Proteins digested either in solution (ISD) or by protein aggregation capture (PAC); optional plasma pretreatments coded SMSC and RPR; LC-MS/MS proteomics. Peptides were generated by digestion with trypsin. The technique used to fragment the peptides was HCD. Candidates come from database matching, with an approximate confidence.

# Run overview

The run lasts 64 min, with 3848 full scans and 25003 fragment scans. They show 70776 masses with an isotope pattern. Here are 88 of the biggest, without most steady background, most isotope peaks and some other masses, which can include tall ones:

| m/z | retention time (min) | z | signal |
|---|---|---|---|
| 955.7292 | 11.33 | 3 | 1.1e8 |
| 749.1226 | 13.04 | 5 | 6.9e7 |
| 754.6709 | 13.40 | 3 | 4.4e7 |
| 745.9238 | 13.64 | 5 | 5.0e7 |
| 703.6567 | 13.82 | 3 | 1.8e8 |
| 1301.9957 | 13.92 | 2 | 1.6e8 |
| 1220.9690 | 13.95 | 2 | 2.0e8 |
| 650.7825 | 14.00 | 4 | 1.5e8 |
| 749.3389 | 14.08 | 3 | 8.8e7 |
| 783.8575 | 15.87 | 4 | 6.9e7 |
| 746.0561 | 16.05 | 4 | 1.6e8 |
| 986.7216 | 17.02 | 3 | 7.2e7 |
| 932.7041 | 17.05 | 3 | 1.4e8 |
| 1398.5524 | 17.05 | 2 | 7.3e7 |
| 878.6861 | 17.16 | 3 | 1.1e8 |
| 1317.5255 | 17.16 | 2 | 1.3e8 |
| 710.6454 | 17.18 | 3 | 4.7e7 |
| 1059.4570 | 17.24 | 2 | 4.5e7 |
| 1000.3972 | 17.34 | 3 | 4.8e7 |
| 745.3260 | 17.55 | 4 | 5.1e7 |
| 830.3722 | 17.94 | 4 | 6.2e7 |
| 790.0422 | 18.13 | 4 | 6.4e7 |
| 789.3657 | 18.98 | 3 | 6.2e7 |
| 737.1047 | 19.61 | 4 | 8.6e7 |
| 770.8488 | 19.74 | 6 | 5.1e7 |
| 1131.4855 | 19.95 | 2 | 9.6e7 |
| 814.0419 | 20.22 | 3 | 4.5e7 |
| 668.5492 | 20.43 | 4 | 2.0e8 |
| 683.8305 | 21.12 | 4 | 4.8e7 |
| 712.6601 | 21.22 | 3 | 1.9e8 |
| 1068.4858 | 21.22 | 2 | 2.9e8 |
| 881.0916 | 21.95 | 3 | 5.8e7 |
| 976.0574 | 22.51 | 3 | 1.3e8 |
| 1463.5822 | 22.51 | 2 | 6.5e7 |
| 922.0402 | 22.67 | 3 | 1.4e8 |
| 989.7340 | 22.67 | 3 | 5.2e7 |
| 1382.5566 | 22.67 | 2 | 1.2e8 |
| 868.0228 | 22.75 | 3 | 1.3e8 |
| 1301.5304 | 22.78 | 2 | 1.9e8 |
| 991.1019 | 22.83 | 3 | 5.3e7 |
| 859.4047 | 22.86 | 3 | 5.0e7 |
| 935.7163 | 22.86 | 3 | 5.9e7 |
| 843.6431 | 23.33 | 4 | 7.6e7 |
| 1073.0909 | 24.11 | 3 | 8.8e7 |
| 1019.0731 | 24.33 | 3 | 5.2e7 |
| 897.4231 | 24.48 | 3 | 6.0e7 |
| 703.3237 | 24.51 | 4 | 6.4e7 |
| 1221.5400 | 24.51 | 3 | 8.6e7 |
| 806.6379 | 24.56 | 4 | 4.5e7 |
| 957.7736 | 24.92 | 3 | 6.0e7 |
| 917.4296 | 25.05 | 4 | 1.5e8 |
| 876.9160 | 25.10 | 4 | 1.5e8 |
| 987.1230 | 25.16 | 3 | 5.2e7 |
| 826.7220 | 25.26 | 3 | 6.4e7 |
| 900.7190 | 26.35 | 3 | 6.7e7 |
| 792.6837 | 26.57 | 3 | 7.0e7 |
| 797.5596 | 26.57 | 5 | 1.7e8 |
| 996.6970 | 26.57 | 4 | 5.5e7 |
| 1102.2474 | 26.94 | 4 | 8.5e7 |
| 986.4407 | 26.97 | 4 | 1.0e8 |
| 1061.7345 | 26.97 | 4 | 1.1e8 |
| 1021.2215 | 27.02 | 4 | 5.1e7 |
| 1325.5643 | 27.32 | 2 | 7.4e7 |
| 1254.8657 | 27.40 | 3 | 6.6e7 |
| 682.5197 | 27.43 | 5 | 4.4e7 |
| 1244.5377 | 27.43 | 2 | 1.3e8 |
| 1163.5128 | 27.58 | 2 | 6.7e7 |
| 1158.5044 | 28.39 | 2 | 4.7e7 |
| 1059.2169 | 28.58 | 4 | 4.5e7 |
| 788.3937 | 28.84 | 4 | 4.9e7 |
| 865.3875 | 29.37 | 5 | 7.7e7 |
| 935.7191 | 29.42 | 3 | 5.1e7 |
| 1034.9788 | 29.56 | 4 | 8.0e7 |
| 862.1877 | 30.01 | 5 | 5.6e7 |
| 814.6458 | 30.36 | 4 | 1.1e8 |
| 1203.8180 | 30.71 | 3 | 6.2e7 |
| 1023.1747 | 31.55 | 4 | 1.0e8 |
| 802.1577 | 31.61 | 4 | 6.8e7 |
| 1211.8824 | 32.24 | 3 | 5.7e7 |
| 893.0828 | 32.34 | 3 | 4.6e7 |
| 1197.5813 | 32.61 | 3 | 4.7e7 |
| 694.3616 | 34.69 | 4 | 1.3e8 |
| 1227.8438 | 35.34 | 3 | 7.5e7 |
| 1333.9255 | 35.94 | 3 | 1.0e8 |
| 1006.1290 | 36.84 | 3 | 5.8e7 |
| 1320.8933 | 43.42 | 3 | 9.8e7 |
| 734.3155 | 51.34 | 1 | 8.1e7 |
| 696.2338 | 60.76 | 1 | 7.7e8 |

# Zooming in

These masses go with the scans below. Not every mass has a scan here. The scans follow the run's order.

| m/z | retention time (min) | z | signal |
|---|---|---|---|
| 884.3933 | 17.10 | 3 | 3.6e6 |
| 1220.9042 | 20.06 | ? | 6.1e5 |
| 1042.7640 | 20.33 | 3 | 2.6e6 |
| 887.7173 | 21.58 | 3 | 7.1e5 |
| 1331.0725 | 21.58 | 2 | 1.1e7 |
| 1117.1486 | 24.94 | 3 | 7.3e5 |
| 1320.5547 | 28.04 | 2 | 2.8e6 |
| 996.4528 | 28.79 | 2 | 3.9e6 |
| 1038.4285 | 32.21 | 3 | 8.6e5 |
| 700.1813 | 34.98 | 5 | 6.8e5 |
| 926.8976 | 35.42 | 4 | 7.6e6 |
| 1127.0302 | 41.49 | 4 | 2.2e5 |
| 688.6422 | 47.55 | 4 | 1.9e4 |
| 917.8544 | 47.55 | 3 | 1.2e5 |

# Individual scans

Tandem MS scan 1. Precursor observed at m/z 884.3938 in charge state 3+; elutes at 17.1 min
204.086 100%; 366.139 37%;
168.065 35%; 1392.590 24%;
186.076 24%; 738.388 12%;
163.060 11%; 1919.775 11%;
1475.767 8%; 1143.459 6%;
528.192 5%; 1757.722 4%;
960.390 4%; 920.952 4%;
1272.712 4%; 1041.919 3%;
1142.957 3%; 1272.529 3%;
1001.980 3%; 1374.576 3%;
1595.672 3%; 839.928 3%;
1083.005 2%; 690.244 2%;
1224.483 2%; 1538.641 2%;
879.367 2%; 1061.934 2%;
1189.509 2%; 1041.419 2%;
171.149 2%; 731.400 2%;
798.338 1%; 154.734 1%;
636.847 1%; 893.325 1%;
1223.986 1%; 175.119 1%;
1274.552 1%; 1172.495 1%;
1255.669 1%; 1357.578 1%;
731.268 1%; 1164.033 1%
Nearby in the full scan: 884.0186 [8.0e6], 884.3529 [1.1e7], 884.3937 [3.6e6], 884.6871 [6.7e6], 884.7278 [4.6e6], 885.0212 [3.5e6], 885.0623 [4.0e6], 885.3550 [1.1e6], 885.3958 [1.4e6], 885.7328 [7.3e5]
Best candidate: unassigned

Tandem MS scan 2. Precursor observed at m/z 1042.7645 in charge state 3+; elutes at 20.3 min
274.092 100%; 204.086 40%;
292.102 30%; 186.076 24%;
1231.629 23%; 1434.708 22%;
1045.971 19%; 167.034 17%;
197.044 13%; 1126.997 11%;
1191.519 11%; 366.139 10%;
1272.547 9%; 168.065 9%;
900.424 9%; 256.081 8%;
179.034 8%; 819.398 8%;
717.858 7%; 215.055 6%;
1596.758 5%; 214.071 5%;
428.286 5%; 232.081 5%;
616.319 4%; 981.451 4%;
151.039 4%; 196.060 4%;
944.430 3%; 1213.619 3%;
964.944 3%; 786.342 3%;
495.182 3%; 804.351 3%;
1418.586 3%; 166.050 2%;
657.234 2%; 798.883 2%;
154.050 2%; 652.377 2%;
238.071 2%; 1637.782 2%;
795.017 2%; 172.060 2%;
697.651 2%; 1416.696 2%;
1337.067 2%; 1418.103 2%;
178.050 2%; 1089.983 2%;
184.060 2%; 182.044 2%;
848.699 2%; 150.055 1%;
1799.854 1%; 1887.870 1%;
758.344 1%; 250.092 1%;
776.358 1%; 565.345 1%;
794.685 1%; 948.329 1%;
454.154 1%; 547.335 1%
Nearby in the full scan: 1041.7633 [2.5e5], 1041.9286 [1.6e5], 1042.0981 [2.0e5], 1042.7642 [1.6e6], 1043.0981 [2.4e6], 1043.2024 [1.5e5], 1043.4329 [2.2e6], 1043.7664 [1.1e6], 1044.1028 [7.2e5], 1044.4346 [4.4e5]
Best candidate: unassigned

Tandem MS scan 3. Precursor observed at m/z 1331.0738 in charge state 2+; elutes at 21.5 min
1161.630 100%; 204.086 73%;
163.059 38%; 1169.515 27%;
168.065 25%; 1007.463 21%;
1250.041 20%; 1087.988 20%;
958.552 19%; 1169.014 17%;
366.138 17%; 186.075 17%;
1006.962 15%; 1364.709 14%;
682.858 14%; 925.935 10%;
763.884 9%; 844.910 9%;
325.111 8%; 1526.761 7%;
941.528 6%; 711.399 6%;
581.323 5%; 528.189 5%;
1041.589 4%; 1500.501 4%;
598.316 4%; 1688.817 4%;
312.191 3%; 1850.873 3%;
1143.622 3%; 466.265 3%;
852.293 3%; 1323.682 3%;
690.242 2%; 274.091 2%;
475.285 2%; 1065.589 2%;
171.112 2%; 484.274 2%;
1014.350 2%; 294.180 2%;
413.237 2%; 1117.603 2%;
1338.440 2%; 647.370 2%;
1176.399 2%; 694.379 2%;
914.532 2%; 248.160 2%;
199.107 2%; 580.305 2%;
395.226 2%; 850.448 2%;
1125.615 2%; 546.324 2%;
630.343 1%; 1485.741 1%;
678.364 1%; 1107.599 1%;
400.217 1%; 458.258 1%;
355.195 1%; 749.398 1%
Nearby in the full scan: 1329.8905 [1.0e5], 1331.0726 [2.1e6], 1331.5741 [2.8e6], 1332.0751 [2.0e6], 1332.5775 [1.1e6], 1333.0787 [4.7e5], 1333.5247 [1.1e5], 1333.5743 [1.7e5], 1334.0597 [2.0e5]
Best candidate: TPLTANITK, glycosylated (about 1703 Da of glycan, composition uncertain) [strong]
Annotation:
1161.630 100% "Y1"; 204.086 73% "HexNAc oxonium";
163.059 38% "?"; 1169.515 27% "?";
168.065 25% "HexNAc-2H2O oxonium"; 1007.463 21% "?";
1250.041 20% "?"; 1087.988 20% "?";
958.552 19% "Y0"; 1169.014 17% "?";
366.138 17% "HexHexNAc oxonium"; 186.075 17% "HexNAc-H2O oxonium";
1006.962 15% "?"; 1364.709 14% "Y2";
682.858 14% "Y2++"; 925.935 10% "Y5++";
763.884 9% "Y3++"; 844.910 9% "Y4++";
325.111 8% "?"; 1526.761 7% "Y3";
941.528 6% "?"; 711.399 6% "b7";
581.323 5% "Y1++"; 528.189 5% "Hex2HexNAc oxonium";
1041.589 4% "?"; 1500.501 4% "?";
598.316 4% "b6"; 1688.817 4% "Y4";
312.191 3% "b3"; 1850.873 3% "Y5";
1143.622 3% "?"; 466.265 3% "b5-H2O";
852.293 3% "?"; 1323.682 3% "?";
690.242 2% "?"; 274.091 2% "?";
475.285 2% "y4"; 1065.589 2% "?";
171.112 2% "a2"; 484.274 2% "b5";
1014.350 2% "?"; 294.180 2% "b3-H2O";
413.237 2% "b4"; 1117.603 2% "?";
1338.440 2% "?"; 647.370 2% "y6";
1176.399 2% "?"; 694.379 2% "b7-NH3";
914.532 2% "?"; 248.160 2% "y2";
199.107 2% "b2"; 580.305 2% "b6-H2O";
395.226 2% "b4-H2O"; 850.448 2% "?";
1125.615 2% "?"; 546.324 2% "y5";
630.343 1% "y6-NH3"; 1485.741 1% "?";
678.364 1% "?"; 1107.599 1% "?";
400.217 1% "int(LTAN)"; 458.258 1% "y4-NH3";
355.195 1% "?"; 749.398 1% "?"

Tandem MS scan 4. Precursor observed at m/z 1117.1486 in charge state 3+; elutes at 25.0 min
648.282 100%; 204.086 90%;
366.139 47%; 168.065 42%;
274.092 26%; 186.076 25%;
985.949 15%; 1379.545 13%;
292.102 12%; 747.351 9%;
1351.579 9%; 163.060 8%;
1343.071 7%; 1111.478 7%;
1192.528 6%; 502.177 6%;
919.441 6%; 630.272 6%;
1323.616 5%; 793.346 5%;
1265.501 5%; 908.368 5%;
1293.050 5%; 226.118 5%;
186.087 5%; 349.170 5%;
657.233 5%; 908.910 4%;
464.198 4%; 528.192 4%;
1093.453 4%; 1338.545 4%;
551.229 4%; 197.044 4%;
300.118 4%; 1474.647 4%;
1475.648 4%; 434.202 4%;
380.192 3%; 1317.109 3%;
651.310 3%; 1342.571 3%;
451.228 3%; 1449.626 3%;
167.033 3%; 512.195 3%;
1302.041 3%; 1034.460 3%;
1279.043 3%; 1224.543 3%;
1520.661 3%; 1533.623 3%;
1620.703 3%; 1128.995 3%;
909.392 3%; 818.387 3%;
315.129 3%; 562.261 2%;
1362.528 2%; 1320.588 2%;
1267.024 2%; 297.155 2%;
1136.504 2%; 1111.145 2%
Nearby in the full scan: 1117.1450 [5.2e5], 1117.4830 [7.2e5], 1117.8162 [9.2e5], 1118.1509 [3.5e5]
Best candidate: NAEQN(-17.03)GPVDGQGDNPGPQAAEQGTDTAVPSDSDK [weak]; else NAEQ(-17.03)NGPVDGQGDNPGPQAAEQGTDTAVPSDSDK [very weak]
Annotation, assuming the first:
648.282 100% "y6"; 204.086 90% "?";
366.139 47% "?"; 168.065 42% "?";
274.092 26% "?"; 186.076 25% "?";
985.949 15% "y20++"; 1379.545 13% "b14";
292.102 12% "?"; 747.351 9% "y7";
1351.579 9% "?"; 163.060 8% "?";
1343.071 7% "?"; 1111.478 7% "parent-NH3+++";
1192.528 6% "y12"; 502.177 6% "int(PSDSD)";
919.441 6% "y9"; 630.272 6% "y6-H2O";
1323.616 5% "?"; 793.346 5% "b8";
1265.501 5% "b13"; 908.368 5% "b9";
1293.050 5% "?"; 226.118 5% "?";
186.087 5% "b2"; 349.170 5% "y3";
657.233 5% "?"; 908.910 4% "y18++";
464.198 4% "y4"; 528.192 4% "?";
1093.453 4% "b11"; 1338.545 4% "?";
551.229 4% "y5"; 197.044 4% "?";
300.118 4% "int(PSD)"; 1474.647 4% "?";
1475.648 4% "?"; 434.202 4% "?";
380.192 3% "int(PGPQ)"; 1317.109 3% "?";
651.310 3% "?"; 1342.571 3% "?";
451.228 3% "int(PGPQA)"; 1449.626 3% "y14";
167.033 3% "?"; 512.195 3% "?";
1302.041 3% "?"; 1034.460 3% "y10";
1279.043 3% "y26++"; 1224.543 3% "?";
1520.661 3% "y15"; 1533.623 3% "b16";
1620.703 3% "?"; 1128.995 3% "y23++";
909.392 3% "?"; 818.387 3% "y8";
315.129 3% "b3"; 562.261 2% "?";
1362.528 2% "b14-NH3"; 1320.588 2% "y13";
1267.024 2% "?"; 297.155 2% "int(PQA)";
1136.504 2% "?"; 1111.145 2% "parent-H2O+++"

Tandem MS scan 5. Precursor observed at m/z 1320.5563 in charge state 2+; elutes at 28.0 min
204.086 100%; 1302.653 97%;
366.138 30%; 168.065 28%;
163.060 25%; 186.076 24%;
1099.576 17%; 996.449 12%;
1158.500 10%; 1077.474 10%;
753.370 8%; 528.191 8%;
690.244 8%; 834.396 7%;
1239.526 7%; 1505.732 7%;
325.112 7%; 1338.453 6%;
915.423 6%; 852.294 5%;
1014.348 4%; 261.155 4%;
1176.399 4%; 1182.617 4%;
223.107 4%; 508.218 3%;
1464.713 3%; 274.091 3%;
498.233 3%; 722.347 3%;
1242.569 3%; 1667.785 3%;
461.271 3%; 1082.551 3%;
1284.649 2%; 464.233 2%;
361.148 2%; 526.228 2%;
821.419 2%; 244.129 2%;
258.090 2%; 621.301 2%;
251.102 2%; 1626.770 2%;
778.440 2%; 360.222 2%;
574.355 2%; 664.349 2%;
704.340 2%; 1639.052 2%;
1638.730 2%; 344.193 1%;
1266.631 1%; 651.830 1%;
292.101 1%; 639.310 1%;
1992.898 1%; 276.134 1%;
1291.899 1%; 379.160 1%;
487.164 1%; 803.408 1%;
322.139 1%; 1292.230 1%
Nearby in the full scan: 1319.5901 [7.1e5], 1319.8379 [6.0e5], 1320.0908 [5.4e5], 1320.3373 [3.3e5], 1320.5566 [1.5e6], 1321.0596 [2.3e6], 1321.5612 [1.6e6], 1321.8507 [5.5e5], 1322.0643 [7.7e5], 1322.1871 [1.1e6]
Best candidate: SYAGFLTVNK with an N-glycan of about 1541 Da, composition not settled [strong]
Annotation:
204.086 100% "HexNAc oxonium"; 1302.653 97% "Y1";
366.138 30% "HexHexNAc oxonium"; 168.065 28% "HexNAc-2H2O oxonium";
163.060 25% "?"; 186.076 24% "HexNAc-H2O oxonium";
1099.576 17% "Y0"; 996.449 12% "Y5++";
1158.500 10% "?"; 1077.474 10% "?";
753.370 8% "Y2++"; 528.191 8% "Hex2HexNAc oxonium";
690.244 8% "?"; 834.396 7% "Y3++";
1239.526 7% "?"; 1505.732 7% "Y2";
325.112 7% "?"; 1338.453 6% "?";
915.423 6% "Y4++"; 852.294 5% "?";
1014.348 4% "?"; 261.155 4% "y2";
1176.399 4% "?"; 1182.617 4% "?";
223.107 4% "a2"; 508.218 3% "b5-H2O";
1464.713 3% "?"; 274.091 3% "?";
498.233 3% "a5"; 722.347 3% "b7-H2O";
1242.569 3% "?"; 1667.785 3% "Y3";
461.271 3% "y4"; 1082.551 3% "?";
1284.649 2% "?"; 464.233 2% "?";
361.148 2% "b4-H2O"; 526.228 2% "b5";
821.419 2% "b8-H2O"; 244.129 2% "y2-NH3";
258.090 2% "?"; 621.301 2% "b6-H2O";
251.102 2% "b2"; 1626.770 2% "?";
778.440 2% "y7"; 360.222 2% "y3";
574.355 2% "y5"; 664.349 2% "?";
704.340 2% "?"; 1639.052 2% "?";
1638.730 2% "?"; 344.193 1% "?";
1266.631 1% "?"; 651.830 1% "Y1++";
292.101 1% "?"; 639.310 1% "b6";
1992.898 1% "?"; 276.134 1% "int(AGF)";
1291.899 1% "?"; 379.160 1% "b4";
487.164 1% "?"; 803.408 1% "?";
322.139 1% "b3"; 1292.230 1% "?"

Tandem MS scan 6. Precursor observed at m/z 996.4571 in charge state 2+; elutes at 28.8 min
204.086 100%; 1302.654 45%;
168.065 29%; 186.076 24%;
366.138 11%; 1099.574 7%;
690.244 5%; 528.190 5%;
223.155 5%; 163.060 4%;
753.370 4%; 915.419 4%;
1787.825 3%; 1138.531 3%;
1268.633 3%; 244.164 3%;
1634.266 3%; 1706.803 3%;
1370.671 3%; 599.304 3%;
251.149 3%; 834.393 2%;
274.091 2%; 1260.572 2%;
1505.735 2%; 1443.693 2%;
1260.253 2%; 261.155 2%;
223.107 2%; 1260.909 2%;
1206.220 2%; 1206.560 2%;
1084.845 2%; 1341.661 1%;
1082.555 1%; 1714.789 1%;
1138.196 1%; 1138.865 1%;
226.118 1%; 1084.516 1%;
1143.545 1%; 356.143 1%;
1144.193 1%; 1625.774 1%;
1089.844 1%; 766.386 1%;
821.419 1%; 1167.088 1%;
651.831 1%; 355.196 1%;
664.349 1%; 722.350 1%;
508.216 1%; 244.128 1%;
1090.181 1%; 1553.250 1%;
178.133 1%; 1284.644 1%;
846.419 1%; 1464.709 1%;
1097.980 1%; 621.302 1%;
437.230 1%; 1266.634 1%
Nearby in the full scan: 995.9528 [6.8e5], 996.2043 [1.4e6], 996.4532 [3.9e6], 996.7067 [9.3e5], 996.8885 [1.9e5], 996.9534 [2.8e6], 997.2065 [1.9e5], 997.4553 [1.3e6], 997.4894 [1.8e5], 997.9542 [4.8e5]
Best candidate: not identified

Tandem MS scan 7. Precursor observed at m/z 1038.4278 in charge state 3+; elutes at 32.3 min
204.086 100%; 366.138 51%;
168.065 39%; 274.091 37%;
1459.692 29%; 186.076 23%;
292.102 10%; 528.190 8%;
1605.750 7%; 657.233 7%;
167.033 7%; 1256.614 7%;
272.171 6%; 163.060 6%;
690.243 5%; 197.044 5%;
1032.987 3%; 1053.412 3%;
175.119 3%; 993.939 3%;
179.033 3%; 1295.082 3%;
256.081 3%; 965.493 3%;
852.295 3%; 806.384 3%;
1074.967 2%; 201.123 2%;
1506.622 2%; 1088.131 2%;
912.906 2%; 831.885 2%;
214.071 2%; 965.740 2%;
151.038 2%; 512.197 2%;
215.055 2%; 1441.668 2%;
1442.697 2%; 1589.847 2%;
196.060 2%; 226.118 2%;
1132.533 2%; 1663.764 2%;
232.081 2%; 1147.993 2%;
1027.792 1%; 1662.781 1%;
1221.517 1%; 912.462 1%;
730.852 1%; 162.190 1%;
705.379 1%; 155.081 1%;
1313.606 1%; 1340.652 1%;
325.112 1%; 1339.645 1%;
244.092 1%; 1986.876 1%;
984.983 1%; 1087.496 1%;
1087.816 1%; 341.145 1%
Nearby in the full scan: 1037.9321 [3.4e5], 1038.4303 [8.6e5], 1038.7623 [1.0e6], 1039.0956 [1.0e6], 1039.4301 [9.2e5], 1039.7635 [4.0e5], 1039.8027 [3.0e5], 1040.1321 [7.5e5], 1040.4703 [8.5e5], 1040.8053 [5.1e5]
Best candidate: unassigned

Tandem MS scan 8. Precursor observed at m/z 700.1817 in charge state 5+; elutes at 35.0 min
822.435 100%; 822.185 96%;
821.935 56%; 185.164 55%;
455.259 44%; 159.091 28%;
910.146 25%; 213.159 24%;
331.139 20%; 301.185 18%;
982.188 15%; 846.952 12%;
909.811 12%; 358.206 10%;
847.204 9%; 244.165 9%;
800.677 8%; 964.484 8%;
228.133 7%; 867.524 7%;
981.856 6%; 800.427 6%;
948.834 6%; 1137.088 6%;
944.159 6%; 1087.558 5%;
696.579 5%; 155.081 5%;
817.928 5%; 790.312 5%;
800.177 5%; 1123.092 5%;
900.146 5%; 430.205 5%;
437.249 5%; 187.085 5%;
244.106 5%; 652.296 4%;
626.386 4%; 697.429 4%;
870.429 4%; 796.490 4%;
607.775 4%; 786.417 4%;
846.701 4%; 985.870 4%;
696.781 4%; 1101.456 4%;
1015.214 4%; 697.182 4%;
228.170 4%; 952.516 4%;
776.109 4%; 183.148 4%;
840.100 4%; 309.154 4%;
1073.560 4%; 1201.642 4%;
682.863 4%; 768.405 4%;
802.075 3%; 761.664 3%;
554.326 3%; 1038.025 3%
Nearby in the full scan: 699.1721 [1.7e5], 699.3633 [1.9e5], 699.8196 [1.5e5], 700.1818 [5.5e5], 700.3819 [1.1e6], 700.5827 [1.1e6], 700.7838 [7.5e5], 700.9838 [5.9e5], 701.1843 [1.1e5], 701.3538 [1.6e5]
Best candidate: LVSGWVKPIIIGRHAYGDQYRATDFVVPGPGK [strong]
Annotation:
822.435 100% "?"; 822.185 96% "?";
821.935 56% "?"; 185.164 55% "a2";
455.259 44% "y5"; 159.091 28% "Imm-W";
910.146 25% "y25+++ isotope"; 213.159 24% "b2";
331.139 20% "int(SGW)"; 301.185 18% "y3";
982.188 15% "b26+++ isotope"; 846.952 12% "?";
909.811 12% "y25+++"; 358.206 10% "y4";
847.204 9% "?"; 244.165 9% "?";
800.677 8% "?"; 964.484 8% "?";
228.133 7% "y5++"; 867.524 7% "?";
981.856 6% "b26+++"; 800.427 6% "?";
948.834 6% "b25+++"; 1137.088 6% "?";
944.159 6% "?"; 1087.558 5% "?";
696.579 5% "parent-H2O^5"; 155.081 5% "?";
817.928 5% "?"; 790.312 5% "?";
800.177 5% "?"; 1123.092 5% "?";
900.146 5% "?"; 430.205 5% "int(VSGW)";
437.249 5% "?"; 187.085 5% "?";
244.106 5% "?"; 652.296 4% "?";
626.386 4% "?"; 697.429 4% "?";
870.429 4% "?"; 796.490 4% "?";
607.775 4% "?"; 786.417 4% "?";
846.701 4% "?"; 985.870 4% "?";
696.781 4% "parent-NH3^5"; 1101.456 4% "?";
1015.214 4% "?"; 697.182 4% "?";
228.170 4% "?"; 952.516 4% "y26+++";
776.109 4% "?"; 183.148 4% "?";
840.100 4% "?"; 309.154 4% "int(PGPG)";
1073.560 4% "?"; 1201.642 4% "?";
682.863 4% "?"; 768.405 4% "?";
802.075 3% "y22+++"; 761.664 3% "?";
554.326 3% "y6"; 1038.025 3% "?"

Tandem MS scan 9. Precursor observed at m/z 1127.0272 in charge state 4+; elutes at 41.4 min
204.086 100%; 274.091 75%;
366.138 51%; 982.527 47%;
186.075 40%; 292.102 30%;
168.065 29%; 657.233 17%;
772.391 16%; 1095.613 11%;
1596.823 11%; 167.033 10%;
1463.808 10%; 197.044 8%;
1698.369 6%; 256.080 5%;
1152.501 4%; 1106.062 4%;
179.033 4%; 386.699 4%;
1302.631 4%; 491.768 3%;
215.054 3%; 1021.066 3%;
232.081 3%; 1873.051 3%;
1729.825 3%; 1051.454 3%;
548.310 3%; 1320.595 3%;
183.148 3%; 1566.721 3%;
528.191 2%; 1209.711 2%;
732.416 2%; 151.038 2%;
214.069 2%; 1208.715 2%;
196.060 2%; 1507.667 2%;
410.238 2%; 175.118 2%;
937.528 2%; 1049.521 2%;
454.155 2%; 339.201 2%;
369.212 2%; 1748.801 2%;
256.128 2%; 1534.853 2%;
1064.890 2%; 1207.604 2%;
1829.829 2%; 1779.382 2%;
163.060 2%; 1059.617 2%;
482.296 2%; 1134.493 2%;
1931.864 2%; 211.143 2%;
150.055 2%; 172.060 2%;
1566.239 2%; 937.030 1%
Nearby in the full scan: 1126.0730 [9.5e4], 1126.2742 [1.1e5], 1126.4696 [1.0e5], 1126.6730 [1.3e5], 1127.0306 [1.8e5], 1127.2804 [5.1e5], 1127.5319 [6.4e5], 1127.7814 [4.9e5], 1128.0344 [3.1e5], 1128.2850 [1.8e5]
Best candidate: unidentified

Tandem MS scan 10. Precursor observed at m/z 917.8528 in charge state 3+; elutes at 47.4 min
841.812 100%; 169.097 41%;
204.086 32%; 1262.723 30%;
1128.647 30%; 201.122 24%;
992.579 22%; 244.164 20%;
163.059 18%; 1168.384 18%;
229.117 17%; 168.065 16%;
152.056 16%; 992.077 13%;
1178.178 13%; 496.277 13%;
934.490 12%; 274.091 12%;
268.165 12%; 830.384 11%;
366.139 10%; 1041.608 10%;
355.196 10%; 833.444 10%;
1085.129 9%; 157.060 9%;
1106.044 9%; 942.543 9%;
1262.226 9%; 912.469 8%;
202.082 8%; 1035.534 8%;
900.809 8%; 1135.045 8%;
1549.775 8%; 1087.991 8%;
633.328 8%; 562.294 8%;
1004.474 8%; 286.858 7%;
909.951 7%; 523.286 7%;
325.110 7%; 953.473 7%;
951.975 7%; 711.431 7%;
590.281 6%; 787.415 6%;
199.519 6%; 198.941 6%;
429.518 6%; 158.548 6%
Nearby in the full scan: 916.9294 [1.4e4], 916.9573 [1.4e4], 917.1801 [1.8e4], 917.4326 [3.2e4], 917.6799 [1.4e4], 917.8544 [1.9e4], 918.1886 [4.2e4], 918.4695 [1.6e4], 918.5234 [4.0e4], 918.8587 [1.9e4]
Best candidate: VEPAVSSVVNSIQVLTSKAAILETAPK [strong]
Annotation:
841.812 100% "y25+++"; 169.097 41% "?";
204.086 32% "?"; 1262.723 30% "?";
1128.647 30% "y11"; 201.122 24% "a2";
992.579 22% "y19++ isotope"; 244.164 20% "y2";
163.059 18% "?"; 1168.384 18% "?";
229.117 17% "b2"; 168.065 16% "?";
152.056 16% "?"; 992.077 13% "y19++";
1178.178 13% "y23++"; 496.277 13% "b5";
934.490 12% "?"; 274.091 12% "?";
268.165 12% "int(PAV)"; 830.384 11% "?";
366.139 10% "?"; 1041.608 10% "y20++";
355.196 10% "int(PAVS)"; 833.444 10% "?";
1085.129 9% "y21++"; 157.060 9% "?";
1106.044 9% "?"; 942.543 9% "y18++";
1262.226 9% "y25++"; 912.469 8% "?";
202.082 8% "?"; 1035.534 8% "?";
900.809 8% "?"; 1135.045 8% "?";
1549.775 8% "?"; 1087.991 8% "?";
633.328 8% "?"; 562.294 8% "?";
1004.474 8% "?"; 286.858 7% "?";
909.951 7% "?"; 523.286 7% "?";
325.110 7% "?"; 953.473 7% "?";
951.975 7% "?"; 711.431 7% "?";
590.281 6% "?"; 787.415 6% "?";
199.519 6% "?"; 198.941 6% "?";
429.518 6% "?"; 158.548 6% "?"

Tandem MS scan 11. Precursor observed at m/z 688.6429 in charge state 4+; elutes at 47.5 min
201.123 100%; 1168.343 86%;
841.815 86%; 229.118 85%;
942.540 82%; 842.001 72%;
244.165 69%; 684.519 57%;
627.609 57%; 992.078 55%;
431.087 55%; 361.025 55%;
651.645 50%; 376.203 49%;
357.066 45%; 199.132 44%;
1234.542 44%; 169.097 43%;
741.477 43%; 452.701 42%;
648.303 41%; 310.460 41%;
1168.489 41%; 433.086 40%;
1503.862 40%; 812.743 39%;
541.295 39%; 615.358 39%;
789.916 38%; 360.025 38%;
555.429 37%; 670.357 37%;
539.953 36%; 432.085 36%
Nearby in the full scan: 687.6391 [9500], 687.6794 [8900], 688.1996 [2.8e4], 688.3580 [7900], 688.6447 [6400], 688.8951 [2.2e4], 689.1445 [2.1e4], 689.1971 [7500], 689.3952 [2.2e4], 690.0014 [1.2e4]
Same neutral mass as scan 10, at another charge and at about the same time. Recurring here: that scan's b2, y2, y18++, y19++ and y25+++.
Best candidate: VEPAVSSVVNSIQVLTSKAAILETAPK [weak]
Annotation:
201.123 100% "a2"; 1168.343 86% "?";
841.815 86% "y25+++"; 229.118 85% "b2";
942.540 82% "y18++"; 842.001 72% "y16++";
244.165 69% "y2"; 684.519 57% "?";
627.609 57% "?"; 992.078 55% "y19++";
431.087 55% "?"; 361.025 55% "?";
651.645 50% "?"; 376.203 49% "?";
357.066 45% "?"; 199.132 44% "?";
1234.542 44% "?"; 169.097 43% "?";
741.477 43% "?"; 452.701 42% "?";
648.303 41% "?"; 310.460 41% "?";
1168.489 41% "?"; 433.086 40% "?";
1503.862 40% "?"; 812.743 39% "?";
541.295 39% "int(PAVSSV)"; 615.358 39% "y12++";
789.916 38% "?"; 360.025 38% "?";
555.429 37% "?"; 670.357 37% "?";
539.953 36% "?"; 432.085 36% "?"

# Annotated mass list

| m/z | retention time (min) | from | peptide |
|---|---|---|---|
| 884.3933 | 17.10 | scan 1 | unlabelled |
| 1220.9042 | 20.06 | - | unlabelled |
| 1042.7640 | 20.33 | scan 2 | unlabelled |
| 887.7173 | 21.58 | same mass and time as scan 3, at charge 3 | TPLTANITK, glycosylated (about 1703 Da of glycan, composition uncertain) |
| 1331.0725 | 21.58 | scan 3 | TPLTANITK with an N-glycan of about 1703 Da, composition not settled |
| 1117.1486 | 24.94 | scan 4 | NAEQN(-17.03)GPVDGQGDNPGPQAAEQGTDTAVPSDSDK (only a guess) |
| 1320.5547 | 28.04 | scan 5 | SYAGFLTVNK with an N-glycan of about 1541 Da, composition not settled |
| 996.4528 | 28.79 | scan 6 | unlabelled |
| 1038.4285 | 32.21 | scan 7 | unlabelled |
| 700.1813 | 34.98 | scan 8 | LVSGWVKPIIIGRHAYGDQYRATDFVVPGPGK |
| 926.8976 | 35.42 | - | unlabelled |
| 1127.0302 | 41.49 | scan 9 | unlabelled |
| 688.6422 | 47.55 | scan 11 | VEPAVSSVVNSIQVLTSKAAILETAPK (uncertain) |
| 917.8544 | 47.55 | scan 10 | VEPAVSSVVNSIQVLTSKAAILETAPK |